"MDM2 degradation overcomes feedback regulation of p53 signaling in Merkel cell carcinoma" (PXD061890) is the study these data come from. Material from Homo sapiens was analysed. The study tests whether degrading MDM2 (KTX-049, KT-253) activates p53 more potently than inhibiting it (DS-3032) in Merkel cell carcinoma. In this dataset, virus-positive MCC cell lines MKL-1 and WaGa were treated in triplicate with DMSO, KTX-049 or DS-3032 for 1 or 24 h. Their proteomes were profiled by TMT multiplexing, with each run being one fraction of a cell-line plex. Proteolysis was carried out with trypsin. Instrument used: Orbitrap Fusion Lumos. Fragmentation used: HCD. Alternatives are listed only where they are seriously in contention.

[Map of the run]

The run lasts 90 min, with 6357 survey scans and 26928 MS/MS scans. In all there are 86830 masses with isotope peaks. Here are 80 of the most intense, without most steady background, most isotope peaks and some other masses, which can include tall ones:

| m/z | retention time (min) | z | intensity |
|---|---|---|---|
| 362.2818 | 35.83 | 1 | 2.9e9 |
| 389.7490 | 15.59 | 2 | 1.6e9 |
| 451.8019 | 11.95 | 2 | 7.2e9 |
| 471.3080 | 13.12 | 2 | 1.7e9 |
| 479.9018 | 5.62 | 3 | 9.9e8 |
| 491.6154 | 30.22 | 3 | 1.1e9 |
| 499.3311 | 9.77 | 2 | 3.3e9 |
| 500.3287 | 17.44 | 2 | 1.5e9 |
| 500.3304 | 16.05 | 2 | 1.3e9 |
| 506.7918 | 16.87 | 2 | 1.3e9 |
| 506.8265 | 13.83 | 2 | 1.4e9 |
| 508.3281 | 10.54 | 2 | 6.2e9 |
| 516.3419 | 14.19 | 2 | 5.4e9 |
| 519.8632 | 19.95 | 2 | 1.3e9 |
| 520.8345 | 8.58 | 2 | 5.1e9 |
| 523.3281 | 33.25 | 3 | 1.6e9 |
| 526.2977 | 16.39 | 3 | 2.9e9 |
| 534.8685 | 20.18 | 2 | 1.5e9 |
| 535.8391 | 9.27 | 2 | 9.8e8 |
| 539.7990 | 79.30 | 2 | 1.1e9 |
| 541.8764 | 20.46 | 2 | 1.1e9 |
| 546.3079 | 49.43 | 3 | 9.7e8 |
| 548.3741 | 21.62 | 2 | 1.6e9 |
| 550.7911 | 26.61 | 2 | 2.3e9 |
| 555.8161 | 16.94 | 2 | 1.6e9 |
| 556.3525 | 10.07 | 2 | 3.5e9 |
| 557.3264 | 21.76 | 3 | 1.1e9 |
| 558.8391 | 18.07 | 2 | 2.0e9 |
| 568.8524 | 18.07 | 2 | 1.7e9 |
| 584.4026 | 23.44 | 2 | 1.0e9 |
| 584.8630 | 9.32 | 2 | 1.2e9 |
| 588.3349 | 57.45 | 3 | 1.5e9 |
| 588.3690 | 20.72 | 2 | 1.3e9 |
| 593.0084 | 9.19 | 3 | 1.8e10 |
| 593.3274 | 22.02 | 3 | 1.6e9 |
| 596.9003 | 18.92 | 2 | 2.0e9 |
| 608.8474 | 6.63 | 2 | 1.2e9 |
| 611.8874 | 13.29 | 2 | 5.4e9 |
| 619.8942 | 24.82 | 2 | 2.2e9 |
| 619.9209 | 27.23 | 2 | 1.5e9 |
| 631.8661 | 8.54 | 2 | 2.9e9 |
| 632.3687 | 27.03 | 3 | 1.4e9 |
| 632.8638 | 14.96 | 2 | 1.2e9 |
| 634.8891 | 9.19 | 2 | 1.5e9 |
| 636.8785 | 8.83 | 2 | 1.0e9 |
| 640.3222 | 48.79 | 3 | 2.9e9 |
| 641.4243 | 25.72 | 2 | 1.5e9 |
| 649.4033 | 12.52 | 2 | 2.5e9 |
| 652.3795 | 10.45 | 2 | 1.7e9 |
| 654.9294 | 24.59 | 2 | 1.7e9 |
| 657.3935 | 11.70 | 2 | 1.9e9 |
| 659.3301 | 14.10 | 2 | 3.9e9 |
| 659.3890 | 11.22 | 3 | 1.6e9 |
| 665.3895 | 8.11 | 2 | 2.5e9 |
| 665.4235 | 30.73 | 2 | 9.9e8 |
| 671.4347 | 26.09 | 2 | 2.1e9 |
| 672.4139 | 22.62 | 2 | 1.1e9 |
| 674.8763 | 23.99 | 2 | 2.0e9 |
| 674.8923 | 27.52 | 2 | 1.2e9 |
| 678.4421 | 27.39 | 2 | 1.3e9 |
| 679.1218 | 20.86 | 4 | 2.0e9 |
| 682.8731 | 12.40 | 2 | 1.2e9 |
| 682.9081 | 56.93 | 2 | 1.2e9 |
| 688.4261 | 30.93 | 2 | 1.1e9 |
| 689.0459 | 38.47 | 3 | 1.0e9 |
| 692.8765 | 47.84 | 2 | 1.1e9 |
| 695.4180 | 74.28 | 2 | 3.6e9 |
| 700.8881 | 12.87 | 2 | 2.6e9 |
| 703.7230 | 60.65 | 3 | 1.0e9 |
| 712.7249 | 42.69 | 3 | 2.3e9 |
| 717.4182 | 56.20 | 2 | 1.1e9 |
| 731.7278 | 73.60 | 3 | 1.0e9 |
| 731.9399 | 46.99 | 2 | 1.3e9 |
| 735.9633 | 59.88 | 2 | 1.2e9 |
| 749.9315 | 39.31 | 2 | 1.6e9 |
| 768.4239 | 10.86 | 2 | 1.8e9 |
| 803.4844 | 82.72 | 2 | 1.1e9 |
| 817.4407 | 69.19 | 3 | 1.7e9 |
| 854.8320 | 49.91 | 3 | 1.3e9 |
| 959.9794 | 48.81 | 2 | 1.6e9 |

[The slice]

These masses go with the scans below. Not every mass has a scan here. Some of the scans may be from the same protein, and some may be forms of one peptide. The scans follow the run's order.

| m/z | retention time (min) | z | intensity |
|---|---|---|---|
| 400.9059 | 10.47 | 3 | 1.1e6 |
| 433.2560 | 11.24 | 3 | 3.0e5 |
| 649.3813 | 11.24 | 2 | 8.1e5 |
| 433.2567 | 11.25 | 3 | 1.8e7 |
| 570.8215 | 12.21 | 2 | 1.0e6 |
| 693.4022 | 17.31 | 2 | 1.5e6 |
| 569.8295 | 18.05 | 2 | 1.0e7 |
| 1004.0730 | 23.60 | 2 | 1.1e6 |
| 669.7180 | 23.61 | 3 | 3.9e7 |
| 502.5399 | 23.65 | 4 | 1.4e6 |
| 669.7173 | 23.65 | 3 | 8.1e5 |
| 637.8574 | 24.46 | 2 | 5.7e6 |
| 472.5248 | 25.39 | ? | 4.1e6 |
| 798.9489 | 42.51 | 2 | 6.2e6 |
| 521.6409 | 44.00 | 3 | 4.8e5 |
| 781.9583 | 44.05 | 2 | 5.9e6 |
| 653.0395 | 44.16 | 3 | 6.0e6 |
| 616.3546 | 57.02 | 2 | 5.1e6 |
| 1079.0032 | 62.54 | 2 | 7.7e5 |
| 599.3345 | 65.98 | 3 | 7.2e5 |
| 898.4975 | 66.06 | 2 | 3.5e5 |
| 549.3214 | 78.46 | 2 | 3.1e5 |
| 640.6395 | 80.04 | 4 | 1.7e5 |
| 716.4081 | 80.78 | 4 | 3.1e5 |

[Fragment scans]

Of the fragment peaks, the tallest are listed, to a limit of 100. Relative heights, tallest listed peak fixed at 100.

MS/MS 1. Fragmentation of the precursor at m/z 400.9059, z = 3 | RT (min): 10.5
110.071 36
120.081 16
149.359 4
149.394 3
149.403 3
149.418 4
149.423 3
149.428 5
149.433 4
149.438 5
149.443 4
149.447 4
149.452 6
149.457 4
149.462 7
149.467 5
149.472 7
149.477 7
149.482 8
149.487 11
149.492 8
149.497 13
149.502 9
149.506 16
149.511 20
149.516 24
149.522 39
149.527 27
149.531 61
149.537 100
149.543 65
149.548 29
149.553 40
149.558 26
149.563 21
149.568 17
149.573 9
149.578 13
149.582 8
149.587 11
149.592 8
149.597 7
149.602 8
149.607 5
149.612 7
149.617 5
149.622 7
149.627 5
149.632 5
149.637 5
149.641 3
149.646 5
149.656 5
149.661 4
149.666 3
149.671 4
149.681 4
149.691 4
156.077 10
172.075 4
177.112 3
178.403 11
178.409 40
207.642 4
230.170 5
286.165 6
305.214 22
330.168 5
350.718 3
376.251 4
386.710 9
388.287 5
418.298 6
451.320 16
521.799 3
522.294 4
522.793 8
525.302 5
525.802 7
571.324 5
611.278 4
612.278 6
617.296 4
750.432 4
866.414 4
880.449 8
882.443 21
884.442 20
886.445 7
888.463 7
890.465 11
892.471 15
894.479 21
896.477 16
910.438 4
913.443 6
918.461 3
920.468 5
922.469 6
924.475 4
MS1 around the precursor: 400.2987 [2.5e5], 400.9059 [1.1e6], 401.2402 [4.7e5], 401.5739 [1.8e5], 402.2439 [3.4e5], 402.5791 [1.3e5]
First choice: no peptide assigned

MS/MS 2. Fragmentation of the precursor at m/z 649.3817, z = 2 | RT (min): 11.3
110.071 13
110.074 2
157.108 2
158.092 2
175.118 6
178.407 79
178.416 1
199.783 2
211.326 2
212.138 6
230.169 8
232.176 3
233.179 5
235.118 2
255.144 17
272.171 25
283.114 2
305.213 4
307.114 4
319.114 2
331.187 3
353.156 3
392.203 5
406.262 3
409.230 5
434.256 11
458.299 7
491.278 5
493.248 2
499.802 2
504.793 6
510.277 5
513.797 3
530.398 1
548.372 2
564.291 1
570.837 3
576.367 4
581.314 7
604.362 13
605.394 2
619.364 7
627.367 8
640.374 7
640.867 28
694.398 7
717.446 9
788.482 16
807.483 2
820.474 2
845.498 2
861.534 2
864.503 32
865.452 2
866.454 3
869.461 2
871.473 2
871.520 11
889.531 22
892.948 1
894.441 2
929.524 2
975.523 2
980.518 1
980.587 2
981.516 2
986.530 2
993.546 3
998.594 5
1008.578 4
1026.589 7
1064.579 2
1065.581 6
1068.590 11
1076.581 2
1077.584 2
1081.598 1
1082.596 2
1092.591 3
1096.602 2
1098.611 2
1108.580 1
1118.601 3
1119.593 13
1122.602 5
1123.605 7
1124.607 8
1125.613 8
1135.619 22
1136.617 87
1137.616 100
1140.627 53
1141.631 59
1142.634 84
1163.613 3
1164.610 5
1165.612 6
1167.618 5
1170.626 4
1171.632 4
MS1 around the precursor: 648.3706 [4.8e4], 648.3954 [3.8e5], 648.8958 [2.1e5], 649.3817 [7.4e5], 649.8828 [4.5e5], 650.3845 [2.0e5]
First choice: [+304.2071]-EGLLATHPR
Confidence: confident
Could also be: none close
Protein: Microtubule-associated protein 1S (MAP1S, Q66K74)
Annotation: 864.50 y8+; 640.87 precursor-NH3++; 272.17 y2+; 889.53 b6+; 255.14 y2-NH3+; 788.48 b5+; 110.07 H immonium; 604.36 b3+; 434.26 b1+; 871.52 b6-H2O+; 717.45 b4+; 694.40 y6+; 640.37 precursor-H2O++; 1026.59 b7+; 581.31 y5+; 175.12 y1+; 504.79 b7-H2O++; 409.23 y3+; 510.28 y4+; 491.28 b2+; 998.59 a7+; 392.20 y3-NH3+; 305.21 whole tag; 1008.58 b7-H2O+; 576.37 a3+; 513.80 b7++; 406.26 a1+; 807.48 y7+; 158.09 y1-NH3+; 493.25 y4-NH3+; 157.11 y1-H2O+; 861.53 a6+; 564.29 y5-NH3+

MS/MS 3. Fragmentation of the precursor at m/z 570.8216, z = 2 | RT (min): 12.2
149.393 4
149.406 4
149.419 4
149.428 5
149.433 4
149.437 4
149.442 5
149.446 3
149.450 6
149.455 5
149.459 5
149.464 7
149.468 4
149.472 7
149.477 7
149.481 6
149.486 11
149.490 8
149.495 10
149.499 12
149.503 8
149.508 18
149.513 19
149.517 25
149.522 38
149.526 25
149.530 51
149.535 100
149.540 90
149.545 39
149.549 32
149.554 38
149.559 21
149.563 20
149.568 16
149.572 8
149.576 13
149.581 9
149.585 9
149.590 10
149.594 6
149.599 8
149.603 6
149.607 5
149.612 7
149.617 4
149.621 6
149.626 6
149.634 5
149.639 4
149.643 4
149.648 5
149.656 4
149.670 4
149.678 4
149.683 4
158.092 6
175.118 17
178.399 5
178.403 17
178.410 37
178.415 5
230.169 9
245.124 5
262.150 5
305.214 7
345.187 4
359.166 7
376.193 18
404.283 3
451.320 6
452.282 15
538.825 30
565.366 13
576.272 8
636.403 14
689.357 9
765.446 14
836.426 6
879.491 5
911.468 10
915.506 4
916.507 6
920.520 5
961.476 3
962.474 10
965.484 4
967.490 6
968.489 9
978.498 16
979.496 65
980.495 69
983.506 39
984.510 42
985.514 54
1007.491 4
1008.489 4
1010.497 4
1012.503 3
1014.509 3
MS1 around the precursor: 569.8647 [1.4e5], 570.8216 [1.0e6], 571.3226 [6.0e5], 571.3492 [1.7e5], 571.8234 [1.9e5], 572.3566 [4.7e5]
First choice: [+304.2071]-FIAENSR
Confidence: fairly confident
Could also be: none close
Protein: Queuosine 5'-phosphate N-glycosylase/hydrolase (QNG1, Q5T6V5)
Annotation: 376.19 y3+; 175.12 y1+; 452.28 b1+; 765.45 b4+; 636.40 b3+; 565.37 b2+; 689.36 y6+; 576.27 y5+; 359.17 y3-NH3+; 305.21 whole tag; 158.09 y1-NH3+; 262.15 y2+; 245.12 y2-NH3+; 879.49 b5+

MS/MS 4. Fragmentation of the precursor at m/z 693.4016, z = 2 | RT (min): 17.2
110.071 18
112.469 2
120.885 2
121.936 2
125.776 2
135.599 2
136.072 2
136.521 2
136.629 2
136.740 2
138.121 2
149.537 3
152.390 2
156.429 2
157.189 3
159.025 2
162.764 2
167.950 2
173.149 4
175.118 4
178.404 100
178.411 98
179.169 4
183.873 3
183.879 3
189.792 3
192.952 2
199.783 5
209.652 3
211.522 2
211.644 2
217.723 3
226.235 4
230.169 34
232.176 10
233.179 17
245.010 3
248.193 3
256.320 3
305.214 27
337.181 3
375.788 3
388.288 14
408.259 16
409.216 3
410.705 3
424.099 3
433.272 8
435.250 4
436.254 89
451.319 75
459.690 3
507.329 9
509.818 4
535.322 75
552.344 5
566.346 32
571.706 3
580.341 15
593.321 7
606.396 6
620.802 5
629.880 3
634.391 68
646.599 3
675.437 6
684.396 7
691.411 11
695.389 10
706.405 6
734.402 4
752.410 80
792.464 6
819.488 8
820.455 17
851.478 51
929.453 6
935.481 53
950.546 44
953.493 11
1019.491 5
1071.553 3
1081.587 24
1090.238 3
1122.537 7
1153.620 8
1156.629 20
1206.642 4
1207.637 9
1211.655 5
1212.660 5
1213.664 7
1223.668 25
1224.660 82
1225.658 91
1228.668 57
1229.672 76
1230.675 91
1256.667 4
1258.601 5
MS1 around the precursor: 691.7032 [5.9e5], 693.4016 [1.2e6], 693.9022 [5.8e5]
First choice: [+304.2071]-MVVGEDK[+304.2071]
Confidence: confident
Could also be: none close
Protein: Phosphatidate cytidylyltransferase, mitochondrial (TAMM41, Q96BW9)
Annotation: 436.25 b1+; 752.41 y4+; 535.32 b2+; 451.32 y1+; 634.39 b3+; 935.48 b6+; 851.48 y5+; 950.55 y6+; 566.35 y2+; 305.21 whole tag; 820.46 b5+; 408.26 a1+; 691.41 b4+; 695.39 y3+; 507.33 a2+; 684.40 precursor-H2O++; 606.40 a3+; 792.46 a5+; 734.40 y4-H2O+
Probable second peptide in the scan: [+304.2071]-SNSLIHTEC[+57.0215]LSQVQR (3+), giving 175.12 y1+; 593.32 b3+; 706.41 b4+; 819.49 b5+; 1019.49 y8+

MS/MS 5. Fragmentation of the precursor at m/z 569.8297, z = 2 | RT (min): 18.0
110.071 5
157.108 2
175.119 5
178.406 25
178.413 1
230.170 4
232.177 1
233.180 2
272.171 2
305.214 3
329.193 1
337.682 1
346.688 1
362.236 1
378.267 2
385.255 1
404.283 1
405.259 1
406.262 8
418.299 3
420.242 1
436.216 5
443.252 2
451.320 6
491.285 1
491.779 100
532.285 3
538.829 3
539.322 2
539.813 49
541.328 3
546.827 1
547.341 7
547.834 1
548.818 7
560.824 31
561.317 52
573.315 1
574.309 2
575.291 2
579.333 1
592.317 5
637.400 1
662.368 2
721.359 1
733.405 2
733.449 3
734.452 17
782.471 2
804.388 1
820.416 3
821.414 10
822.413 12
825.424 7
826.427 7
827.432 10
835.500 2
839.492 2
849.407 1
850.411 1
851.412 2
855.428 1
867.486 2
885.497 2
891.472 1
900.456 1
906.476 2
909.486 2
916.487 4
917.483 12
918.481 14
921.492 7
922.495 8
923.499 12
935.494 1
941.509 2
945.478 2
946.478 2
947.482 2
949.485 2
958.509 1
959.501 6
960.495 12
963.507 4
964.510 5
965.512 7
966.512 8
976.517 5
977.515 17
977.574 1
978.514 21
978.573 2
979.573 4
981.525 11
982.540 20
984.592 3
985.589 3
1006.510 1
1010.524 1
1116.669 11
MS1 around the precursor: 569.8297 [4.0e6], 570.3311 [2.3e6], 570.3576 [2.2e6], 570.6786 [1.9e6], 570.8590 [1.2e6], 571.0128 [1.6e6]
First choice: not identified

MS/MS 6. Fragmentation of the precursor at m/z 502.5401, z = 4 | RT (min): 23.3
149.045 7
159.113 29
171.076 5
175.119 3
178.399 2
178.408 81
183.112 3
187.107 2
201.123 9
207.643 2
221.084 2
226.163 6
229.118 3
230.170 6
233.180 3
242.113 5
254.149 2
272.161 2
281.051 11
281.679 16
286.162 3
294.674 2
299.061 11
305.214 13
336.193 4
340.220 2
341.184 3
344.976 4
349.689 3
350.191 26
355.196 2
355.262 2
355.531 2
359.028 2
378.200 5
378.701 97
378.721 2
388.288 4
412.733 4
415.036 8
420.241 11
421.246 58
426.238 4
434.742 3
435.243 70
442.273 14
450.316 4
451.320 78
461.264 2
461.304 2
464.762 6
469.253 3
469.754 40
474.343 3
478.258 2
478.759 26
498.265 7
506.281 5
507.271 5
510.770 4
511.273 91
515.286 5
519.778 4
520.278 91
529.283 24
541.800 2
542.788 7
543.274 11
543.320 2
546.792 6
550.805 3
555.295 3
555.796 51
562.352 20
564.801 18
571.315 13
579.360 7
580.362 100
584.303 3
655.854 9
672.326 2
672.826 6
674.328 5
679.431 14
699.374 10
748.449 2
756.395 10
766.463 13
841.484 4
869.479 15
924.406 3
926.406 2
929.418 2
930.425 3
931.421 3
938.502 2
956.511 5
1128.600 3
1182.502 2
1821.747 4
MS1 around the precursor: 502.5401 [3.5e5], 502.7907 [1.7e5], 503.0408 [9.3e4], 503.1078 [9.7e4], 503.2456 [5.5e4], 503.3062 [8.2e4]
First choice: [+304.2071]-HEQGLSTALSVEK[+304.2071]
Confidence: confident
Could also be: none close
Protein: Splicing factor 45 (RBM17, Q96I25)
Annotation: 580.36 y2+; 378.70 b4++; 520.28 b7-H2O++; 451.32 y1+; 435.24 b5++; 555.80 b8-H2O++; 469.75 b6-H2O++; 159.11 int SV-CO; 350.19 b3++; 478.76 b6++; 529.28 b7++; 562.35 y2-H2O+; 564.80 b8++; 281.68 y2-H2O++; 869.48 b5+; 679.43 y3+; 442.27 b1+; 571.32 b2+; 305.21 whole tag; 766.46 y4+; 756.40 b4+; 699.37 b3+; 655.85 b10-H2O++; 201.12 int LS; 226.16 y1++; 956.51 b6+; 841.48 a5+; 426.24 b5-H2O++; 286.16 b2++; 341.18 b3-H2O++; 229.12 int VE; 1128.60 b8+; 183.11 int LS-H2O; 272.16 int ALS; 254.15 int ALS-H2O; 340.22 y3++; 938.50 b6-H2O+; 187.11 int SV; 543.32 a2+; 748.45 y4-H2O+

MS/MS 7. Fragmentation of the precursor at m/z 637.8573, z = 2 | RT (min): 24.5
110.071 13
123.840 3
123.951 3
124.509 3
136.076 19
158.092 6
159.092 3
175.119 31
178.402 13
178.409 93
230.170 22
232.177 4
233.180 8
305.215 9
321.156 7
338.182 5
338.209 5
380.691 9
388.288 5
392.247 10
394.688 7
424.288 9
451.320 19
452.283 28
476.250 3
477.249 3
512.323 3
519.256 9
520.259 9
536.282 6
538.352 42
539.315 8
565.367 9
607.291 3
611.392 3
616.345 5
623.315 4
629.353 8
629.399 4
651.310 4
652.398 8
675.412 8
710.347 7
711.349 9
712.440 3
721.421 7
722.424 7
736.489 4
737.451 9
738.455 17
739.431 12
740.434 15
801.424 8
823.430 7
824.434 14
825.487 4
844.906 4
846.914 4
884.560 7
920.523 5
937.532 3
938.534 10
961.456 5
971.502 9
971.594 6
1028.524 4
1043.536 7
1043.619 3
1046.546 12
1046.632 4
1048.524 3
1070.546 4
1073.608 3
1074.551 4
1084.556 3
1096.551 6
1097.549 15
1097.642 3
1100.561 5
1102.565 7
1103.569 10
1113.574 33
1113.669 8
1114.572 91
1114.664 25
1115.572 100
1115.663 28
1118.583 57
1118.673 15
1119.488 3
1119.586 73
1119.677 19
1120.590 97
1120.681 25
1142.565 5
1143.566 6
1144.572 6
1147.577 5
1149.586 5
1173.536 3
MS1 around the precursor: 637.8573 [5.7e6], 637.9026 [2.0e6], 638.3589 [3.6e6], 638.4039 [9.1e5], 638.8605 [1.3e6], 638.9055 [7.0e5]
First choice: [+304.2071]-FLSSPTYR
Confidence: fairly confident
Could also be: none close
Protein: Regulator of G-protein signaling 19 (RGS19, P49795)
Annotation: 175.12 y1+; 452.28 b1+; 136.08 Y immonium; 739.43 b4+; 305.22 whole tag; 519.26 y4-NH3+; 565.37 b2+; 424.29 a1+; 652.40 b3+; 823.43 y7+; 321.16 y2-NH3+; 721.42 b4-H2O+; 710.35 y6+; 158.09 y1-NH3+; 536.28 y4+; 338.18 y2+; 623.32 y5+; 937.53 b6+

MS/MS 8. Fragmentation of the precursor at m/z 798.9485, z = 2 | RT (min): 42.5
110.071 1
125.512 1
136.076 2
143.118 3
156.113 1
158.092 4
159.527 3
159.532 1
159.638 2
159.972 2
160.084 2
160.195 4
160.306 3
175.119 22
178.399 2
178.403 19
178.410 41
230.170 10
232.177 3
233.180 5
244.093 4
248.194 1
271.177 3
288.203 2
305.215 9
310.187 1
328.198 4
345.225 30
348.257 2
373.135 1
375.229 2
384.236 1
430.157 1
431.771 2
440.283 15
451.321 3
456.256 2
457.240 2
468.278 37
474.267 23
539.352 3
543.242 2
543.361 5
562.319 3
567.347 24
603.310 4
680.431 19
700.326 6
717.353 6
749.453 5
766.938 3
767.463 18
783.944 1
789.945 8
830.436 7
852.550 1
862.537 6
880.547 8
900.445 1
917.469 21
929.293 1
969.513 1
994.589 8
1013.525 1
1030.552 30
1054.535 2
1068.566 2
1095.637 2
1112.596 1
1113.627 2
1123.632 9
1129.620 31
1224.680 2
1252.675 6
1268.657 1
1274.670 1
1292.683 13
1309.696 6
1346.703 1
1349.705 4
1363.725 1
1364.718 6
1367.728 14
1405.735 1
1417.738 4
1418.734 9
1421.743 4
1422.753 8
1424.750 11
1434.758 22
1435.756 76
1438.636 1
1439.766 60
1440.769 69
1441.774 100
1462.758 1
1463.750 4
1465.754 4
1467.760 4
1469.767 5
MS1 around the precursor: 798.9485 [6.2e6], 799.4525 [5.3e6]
First choice: [+304.2071]-YVLSINEEGLR
Confidence: confident
Could also be: none close
Protein: SEC14-like protein 1 (SEC14L1, Q92503)
Annotation: 468.28 b1+; 1129.62 y10+; 345.23 y3+; 1030.55 y9+; 567.35 b2+; 474.27 y4+; 175.12 y1+; 917.47 y8+; 680.43 b3+; 767.46 b4+; 440.28 a1+; 305.22 whole tag; 1123.63 b7+; 994.59 b6+; 880.55 b5+; 789.95 precursor-H2O++; 830.44 y7+; 717.35 y6+; 1309.70 b9+; 1252.68 b8+; 700.33 y6-NH3+; 862.54 b5-H2O+; 749.45 b4-H2O+; 328.20 y3-NH3+; 158.09 y1-NH3+; 603.31 y5+; 244.09 int NE; 539.35 a2+; 271.18 y2-NH3+; 457.24 y4-NH3+; 136.08 Y immonium; 288.20 y2+; 456.26 y4-H2O+; 1224.68 a8+; 1095.64 a7+; 430.16 int NEEG; 373.14 int NEE; 900.45 y8-NH3+; 1112.60 y10-NH3+; 1013.53 y9-NH3+; 852.55 a5+

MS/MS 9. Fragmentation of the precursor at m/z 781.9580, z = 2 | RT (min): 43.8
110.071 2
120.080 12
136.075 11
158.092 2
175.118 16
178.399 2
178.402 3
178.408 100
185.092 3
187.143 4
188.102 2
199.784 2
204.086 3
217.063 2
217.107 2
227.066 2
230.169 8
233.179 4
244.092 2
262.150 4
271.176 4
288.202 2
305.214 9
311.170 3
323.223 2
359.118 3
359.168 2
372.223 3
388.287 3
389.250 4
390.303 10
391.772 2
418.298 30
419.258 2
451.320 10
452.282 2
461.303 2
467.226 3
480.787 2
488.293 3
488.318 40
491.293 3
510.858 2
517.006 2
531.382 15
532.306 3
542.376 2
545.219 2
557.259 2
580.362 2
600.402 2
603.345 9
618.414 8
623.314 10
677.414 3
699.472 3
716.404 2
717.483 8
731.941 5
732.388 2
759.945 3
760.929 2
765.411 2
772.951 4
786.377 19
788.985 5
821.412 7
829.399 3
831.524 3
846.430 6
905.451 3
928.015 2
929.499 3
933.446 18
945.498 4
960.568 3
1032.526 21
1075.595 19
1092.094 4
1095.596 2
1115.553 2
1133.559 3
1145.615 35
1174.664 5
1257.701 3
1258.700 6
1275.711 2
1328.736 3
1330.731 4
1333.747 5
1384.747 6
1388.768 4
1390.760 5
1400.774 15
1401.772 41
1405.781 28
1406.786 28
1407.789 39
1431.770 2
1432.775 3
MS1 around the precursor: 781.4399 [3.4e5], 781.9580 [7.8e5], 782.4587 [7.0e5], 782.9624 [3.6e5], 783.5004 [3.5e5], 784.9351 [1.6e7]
First choice: [+304.2071]-IISVNEDVTLR
Confidence: confident
Could also be: none close
Protein: Phosphatidate cytidylyltransferase, mitochondrial (TAMM41, Q96BW9)
Annotation: 488.32 y4+; 1145.62 y10+; 418.30 b1+; 1032.53 y9+; 1075.60 b7+; 175.12 y1+; 531.38 b2+; 390.30 a1+; 305.21 whole tag; 603.35 y5+; 717.48 b4+; 618.41 b3+; 846.43 y7+; 1174.66 b8+; 945.50 y8+; 271.18 y2-NH3+; 389.25 y3+; 772.95 precursor-H2O++; 960.57 b6+; 359.12 int NED; 831.52 b5+; 372.22 y3-NH3+; 699.47 b4-H2O+; 829.40 y7-NH3+; 1257.70 b9-H2O+; 158.09 y1-NH3+; 288.20 y2+; 600.40 b3-H2O+; 732.39 y6+; 1275.71 b9+

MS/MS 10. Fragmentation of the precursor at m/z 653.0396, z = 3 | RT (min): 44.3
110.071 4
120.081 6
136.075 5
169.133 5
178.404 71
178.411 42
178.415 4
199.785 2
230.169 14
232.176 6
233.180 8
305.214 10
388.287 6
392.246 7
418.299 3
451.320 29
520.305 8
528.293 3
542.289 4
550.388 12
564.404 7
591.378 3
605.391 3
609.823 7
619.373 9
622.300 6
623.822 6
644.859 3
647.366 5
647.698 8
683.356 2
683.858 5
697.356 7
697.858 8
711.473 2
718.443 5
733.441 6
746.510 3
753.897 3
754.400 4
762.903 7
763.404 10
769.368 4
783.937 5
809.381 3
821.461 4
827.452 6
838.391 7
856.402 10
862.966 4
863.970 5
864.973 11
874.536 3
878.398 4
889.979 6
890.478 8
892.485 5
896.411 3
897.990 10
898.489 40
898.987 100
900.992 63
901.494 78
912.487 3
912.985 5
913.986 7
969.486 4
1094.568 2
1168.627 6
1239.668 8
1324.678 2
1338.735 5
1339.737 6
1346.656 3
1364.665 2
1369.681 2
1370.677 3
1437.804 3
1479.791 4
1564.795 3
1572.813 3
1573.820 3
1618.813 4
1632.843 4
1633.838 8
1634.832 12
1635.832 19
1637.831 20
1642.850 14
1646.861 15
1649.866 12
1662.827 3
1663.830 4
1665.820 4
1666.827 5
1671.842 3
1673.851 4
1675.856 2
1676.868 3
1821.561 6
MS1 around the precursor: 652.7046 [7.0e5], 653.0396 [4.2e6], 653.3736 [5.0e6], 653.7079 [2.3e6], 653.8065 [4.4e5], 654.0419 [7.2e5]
First choice: no peptide assigned

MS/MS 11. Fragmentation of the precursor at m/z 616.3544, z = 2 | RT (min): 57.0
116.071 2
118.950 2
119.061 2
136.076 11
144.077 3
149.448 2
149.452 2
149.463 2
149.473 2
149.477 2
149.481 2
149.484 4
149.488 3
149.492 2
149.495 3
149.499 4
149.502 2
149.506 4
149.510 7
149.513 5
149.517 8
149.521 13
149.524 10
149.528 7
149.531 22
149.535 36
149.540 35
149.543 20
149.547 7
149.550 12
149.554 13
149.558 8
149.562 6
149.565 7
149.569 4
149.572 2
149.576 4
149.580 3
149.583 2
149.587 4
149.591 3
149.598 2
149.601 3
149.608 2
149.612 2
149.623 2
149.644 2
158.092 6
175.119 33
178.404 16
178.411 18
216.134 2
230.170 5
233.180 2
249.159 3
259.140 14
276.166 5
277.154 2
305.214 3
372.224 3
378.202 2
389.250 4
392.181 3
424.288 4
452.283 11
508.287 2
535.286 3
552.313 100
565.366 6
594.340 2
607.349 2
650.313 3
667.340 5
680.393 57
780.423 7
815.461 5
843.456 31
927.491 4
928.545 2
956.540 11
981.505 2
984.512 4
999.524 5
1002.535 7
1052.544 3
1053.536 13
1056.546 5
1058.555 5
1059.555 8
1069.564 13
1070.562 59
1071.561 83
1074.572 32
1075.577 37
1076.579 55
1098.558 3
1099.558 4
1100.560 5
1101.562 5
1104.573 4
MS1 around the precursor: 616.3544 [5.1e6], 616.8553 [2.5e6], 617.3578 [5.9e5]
First choice: [+304.2071]-FLDYLTR
Confidence: confident
Could also be: none close
Protein: Isoform 3 of RasGAP-activating-like protein 1 (RASAL1, O95294-3) (or a close relative)
Annotation: 552.31 y4+; 680.39 b3+; 175.12 y1+; 843.46 b4+; 259.14 y2-NH3+; 452.28 b1+; 136.08 Y immonium; 956.54 b5+; 780.42 y6+; 565.37 b2+; 158.09 y1-NH3+; 276.17 y2+; 815.46 a4+; 667.34 y5+; 389.25 y3+; 424.29 a1+; 650.31 y5-NH3+; 305.21 whole tag; 372.22 y3-NH3+; 392.18 int LDY; 535.29 y4-NH3+; 928.55 a5+; 607.35 precursor-H2O++; 378.20 int YLT

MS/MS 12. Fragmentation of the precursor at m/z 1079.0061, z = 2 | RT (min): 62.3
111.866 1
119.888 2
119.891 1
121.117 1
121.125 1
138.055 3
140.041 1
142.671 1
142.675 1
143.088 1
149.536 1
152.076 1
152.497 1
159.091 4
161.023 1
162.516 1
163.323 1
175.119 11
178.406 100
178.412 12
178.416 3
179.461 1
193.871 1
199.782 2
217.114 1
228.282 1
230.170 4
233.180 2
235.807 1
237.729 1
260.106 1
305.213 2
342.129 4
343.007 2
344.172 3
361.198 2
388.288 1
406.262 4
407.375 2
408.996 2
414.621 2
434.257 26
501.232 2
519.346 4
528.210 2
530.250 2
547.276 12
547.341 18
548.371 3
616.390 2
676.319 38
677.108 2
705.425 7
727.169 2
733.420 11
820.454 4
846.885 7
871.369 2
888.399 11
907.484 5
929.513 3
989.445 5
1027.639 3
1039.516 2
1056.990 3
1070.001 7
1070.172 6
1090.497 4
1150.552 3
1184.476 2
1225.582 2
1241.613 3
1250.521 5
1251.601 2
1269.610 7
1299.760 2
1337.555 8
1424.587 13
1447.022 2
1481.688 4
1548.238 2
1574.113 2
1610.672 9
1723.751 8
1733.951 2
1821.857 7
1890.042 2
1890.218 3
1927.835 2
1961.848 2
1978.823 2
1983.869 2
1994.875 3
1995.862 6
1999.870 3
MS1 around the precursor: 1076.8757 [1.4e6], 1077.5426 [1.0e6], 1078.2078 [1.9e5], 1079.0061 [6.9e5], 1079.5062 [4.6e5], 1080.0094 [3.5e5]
First choice: [+304.2071]-ELWSSC[+57.0215]TTPDEWWR
Confidence: confident
Could also be: none close
Protein: Serine/threonine-protein kinase SMG1 (SMG1, Q96Q15)
Annotation: 676.32 y4+; 434.26 b1+; 547.34 b2+; 1424.59 y11+; 547.28 y3+; 888.40 y6+; 733.42 b3+; 175.12 y1+; 1610.67 y12+; 1337.56 y10+; 1723.75 y13+; 1070.00 precursor-H2O++; 1269.61 b8+; 705.43 a3+; 1250.52 y9+; 989.45 y7+; 907.48 b5+; 1090.50 y8+; 820.45 b4+; 519.35 a2+; 406.26 a1+; 159.09 W immonium; 1481.69 b10+; 342.13 int PDE; 1150.55 b7-H2O+; 344.17 y2-NH3+; 1241.61 a8+; 1251.60 b8-H2O+; 871.37 y6-NH3+; 361.20 y2+; 305.21 whole tag; 528.21 int PDEW; 530.25 y3-NH3+

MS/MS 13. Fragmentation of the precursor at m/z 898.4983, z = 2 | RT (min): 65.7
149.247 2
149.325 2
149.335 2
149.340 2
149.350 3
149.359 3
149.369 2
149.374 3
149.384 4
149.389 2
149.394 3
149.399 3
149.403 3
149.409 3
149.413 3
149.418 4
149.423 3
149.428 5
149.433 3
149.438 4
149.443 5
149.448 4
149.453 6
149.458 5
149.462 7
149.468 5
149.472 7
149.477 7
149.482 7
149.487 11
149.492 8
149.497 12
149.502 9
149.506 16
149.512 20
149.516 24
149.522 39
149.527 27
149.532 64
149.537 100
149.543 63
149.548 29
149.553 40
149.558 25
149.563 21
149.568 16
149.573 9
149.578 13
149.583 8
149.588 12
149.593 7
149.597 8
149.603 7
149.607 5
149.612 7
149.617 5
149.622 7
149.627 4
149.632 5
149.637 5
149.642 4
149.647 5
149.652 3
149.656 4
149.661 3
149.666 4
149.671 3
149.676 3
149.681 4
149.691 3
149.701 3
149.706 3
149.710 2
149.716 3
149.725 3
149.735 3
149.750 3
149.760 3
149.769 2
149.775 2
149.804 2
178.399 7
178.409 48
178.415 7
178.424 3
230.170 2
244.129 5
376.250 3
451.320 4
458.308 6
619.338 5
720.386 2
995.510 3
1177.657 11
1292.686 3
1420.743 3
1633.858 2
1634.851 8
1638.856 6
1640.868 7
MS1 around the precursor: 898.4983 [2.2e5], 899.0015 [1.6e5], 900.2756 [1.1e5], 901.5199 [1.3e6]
First choice: [+304.2071]-AQDTFQTIEGIIR
Confidence: fairly confident
Could also be: none close
Protein: Serine/threonine-protein kinase SMG1 (SMG1, Q96Q15)
Annotation: 1177.66 y10+; 458.31 y4+; 619.34 b3+; 1292.69 y11+; 1420.74 y12+; 376.25 b1+; 995.51 b6+; 720.39 b4+

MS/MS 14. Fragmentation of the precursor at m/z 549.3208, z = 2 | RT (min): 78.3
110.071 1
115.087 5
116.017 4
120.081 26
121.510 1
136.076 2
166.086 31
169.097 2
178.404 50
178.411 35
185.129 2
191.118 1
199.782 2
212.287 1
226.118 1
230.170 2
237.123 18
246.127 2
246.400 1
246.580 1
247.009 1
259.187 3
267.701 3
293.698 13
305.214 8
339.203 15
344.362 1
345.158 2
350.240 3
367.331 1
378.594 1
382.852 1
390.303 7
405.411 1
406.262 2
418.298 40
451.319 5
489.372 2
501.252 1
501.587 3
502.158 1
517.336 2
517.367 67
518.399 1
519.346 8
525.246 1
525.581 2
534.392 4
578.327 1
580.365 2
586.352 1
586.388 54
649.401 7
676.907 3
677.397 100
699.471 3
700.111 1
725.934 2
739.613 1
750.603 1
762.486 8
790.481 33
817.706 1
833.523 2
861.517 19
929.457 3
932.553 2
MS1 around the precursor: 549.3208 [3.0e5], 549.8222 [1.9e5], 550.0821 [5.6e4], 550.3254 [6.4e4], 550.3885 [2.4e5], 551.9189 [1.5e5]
First choice: [+304.2071]-LVC[+57.0215]LAAF
Confidence: confident
Could also be: none close
Protein: ATP-dependent DNA helicase DDX31 (DDX31, Q9H8H2) (or a close relative)
Annotation: 677.40 b3+; 517.37 b2+; 418.30 b1+; 790.48 b4+; 166.09 y1+; 120.08 F immonium; 861.52 b5+; 237.12 y2+; 762.49 a4+; 305.21 whole tag; 390.30 a1+; 649.40 a3+; 833.52 a5+; 932.55 b6+; 345.16 int C[+57.0215]LA; 489.37 a2+; 185.13 int LA

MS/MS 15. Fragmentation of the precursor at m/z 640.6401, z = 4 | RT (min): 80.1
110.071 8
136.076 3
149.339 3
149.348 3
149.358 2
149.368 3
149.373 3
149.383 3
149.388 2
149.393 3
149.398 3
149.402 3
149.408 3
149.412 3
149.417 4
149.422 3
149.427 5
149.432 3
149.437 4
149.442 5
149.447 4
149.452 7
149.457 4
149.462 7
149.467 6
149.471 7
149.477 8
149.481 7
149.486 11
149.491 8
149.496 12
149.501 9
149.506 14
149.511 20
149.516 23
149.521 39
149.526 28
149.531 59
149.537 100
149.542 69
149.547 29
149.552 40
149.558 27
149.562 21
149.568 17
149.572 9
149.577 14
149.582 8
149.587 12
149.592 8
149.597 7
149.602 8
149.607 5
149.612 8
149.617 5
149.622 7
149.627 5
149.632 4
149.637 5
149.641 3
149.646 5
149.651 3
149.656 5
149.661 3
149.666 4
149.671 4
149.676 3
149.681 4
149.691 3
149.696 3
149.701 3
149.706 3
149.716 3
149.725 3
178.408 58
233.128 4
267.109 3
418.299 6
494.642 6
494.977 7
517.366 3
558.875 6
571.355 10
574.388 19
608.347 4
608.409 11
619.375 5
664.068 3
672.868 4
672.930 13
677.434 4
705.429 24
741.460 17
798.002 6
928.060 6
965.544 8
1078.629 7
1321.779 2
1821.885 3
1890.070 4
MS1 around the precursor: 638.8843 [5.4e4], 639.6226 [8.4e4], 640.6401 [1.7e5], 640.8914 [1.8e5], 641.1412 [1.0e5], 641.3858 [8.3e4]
First choice: [+304.2071]-LVGMPYLHEVLK[+304.2071]PVISR
Confidence: confident
Could also be: none close
Protein: Isoform 3 of RasGAP-activating-like protein 1 (RASAL1, O95294-3) (or a close relative)
Annotation: 705.43 b4+; 574.39 b3+; 741.46 y10++; 672.93 y9++; 608.41 y8++; 571.36 y5+; 110.07 H immonium; 965.54 b6+; 1078.63 b7+; 494.98 y10+++ isotope; 418.30 b1+; 558.88 y7++; 798.00 y11++; 494.64 y10+++; 928.06 y13++; 672.87 b9++; 608.35 b8++; 677.43 a4+; 517.37 b2+; 136.08 Y immonium

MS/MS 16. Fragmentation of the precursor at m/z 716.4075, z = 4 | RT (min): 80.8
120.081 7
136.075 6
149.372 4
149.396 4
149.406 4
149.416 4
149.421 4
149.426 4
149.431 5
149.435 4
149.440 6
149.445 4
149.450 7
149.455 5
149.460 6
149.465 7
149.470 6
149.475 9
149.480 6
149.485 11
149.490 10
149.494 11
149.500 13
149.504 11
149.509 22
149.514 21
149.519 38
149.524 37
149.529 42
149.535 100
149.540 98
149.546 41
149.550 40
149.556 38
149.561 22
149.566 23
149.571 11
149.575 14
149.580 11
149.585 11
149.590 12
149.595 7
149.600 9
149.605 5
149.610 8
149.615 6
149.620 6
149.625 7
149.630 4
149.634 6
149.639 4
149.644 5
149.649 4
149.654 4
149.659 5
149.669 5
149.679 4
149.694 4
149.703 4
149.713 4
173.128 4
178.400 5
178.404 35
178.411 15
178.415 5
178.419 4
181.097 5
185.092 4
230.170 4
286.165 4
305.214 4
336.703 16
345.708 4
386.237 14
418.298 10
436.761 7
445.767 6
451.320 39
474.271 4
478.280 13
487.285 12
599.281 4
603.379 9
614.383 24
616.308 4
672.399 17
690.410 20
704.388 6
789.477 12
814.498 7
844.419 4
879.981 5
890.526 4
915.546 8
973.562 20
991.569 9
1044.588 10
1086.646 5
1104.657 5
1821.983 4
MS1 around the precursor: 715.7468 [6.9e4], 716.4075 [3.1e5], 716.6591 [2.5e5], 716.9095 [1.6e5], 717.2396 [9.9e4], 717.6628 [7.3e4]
First choice: [+304.2071]-LGQSVTTIPTVGFNVETVTYK[+304.2071]
Confidence: confident
Could also be: none close
Protein: ADP-ribosylation factor 6 (ARF6, P62330)
Annotation: 451.32 y1+; 614.38 y2+; 690.41 b4+; 973.56 b7-H2O+; 672.40 b4-H2O+; 789.48 b5+; 1044.59 y6+; 418.30 b1+; 991.57 b7+; 603.38 b3+; 915.55 y5+; 814.50 y4+; 120.08 F immonium; 136.08 Y immonium; 879.98 y13++; 1086.65 b8-H2O+; 1104.66 b8+; 305.21 whole tag; 890.53 b6+

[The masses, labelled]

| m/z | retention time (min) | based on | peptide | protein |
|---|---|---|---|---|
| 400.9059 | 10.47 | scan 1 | unlabelled | - |
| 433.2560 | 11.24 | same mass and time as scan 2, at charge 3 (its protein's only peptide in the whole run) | [+304.2071]-EGLLATHPR | MAP1S (rests on one peptide) |
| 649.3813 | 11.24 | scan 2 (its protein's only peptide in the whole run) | [+304.2071]-EGLLATHPR | MAP1S (rests on one peptide) |
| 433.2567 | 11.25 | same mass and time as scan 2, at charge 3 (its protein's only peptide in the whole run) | [+304.2071]-EGLLATHPR | MAP1S (rests on one peptide) |
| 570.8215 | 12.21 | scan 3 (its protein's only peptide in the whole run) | [+304.2071]-FIAENSR | QNG1 (rests on one peptide) |
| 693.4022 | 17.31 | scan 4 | [+304.2071]-MVVGEDK[+304.2071] | TAMM41 |
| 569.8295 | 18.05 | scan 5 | unlabelled | - |
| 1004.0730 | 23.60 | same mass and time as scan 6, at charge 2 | [+304.2071]-HEQGLSTALSVEK[+304.2071] | RBM17 |
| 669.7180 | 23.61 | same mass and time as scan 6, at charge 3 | [+304.2071]-HEQGLSTALSVEK[+304.2071] | RBM17 |
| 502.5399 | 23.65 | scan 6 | [+304.2071]-HEQGLSTALSVEK[+304.2071] | RBM17 |
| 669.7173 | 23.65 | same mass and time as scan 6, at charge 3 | [+304.2071]-HEQGLSTALSVEK[+304.2071] | RBM17 |
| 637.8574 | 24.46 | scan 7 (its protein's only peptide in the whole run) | [+304.2071]-FLSSPTYR | RGS19 (rests on one peptide) |
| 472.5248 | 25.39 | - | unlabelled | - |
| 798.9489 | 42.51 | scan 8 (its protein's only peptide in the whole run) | [+304.2071]-YVLSINEEGLR | SEC14L1 (rests on one peptide) |
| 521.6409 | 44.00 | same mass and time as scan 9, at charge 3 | [+304.2071]-IISVNEDVTLR | TAMM41 |
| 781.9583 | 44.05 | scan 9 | [+304.2071]-IISVNEDVTLR | TAMM41 |
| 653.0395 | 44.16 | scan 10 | unlabelled | - |
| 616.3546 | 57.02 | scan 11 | [+304.2071]-FLDYLTR | RASAL1 (or a close relative) |
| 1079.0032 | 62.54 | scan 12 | [+304.2071]-ELWSSC[+57.0215]TTPDEWWR | SMG1 |
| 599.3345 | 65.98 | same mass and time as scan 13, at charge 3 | [+304.2071]-AQDTFQTIEGIIR | SMG1 |
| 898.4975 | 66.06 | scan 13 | [+304.2071]-AQDTFQTIEGIIR | SMG1 |
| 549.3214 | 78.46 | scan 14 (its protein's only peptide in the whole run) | [+304.2071]-LVC[+57.0215]LAAF | DDX31 (or a close relative) (rests on one peptide) |
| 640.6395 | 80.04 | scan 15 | [+304.2071]-LVGMPYLHEVLK[+304.2071]PVISR | RASAL1 (or a close relative) |
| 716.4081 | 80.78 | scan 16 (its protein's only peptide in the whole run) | [+304.2071]-LGQSVTTIPTVGFNVETVTYK[+304.2071] | ARF6 (rests on one peptide) |

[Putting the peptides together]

- Scans 4 and 9: 2 peptides of Phosphatidate cytidylyltransferase, mitochondrial (TAMM41, Q96BW9). These scans cover residues 140-150 and 192-198 of its 452 residues.
- Scans 11 and 15: 2 peptides of Isoform 3 of RasGAP-activating-like protein 1 (RASAL1, O95294-3). These scans cover residues 322-328 and 357-373 of its 806 residues. Each could also come from a close relative.
- Scans 12 and 13: 2 peptides of Serine/threonine-protein kinase SMG1 (SMG1, Q96Q15). These scans cover residues 936-948 and 2299-2312 of its 3661 residues.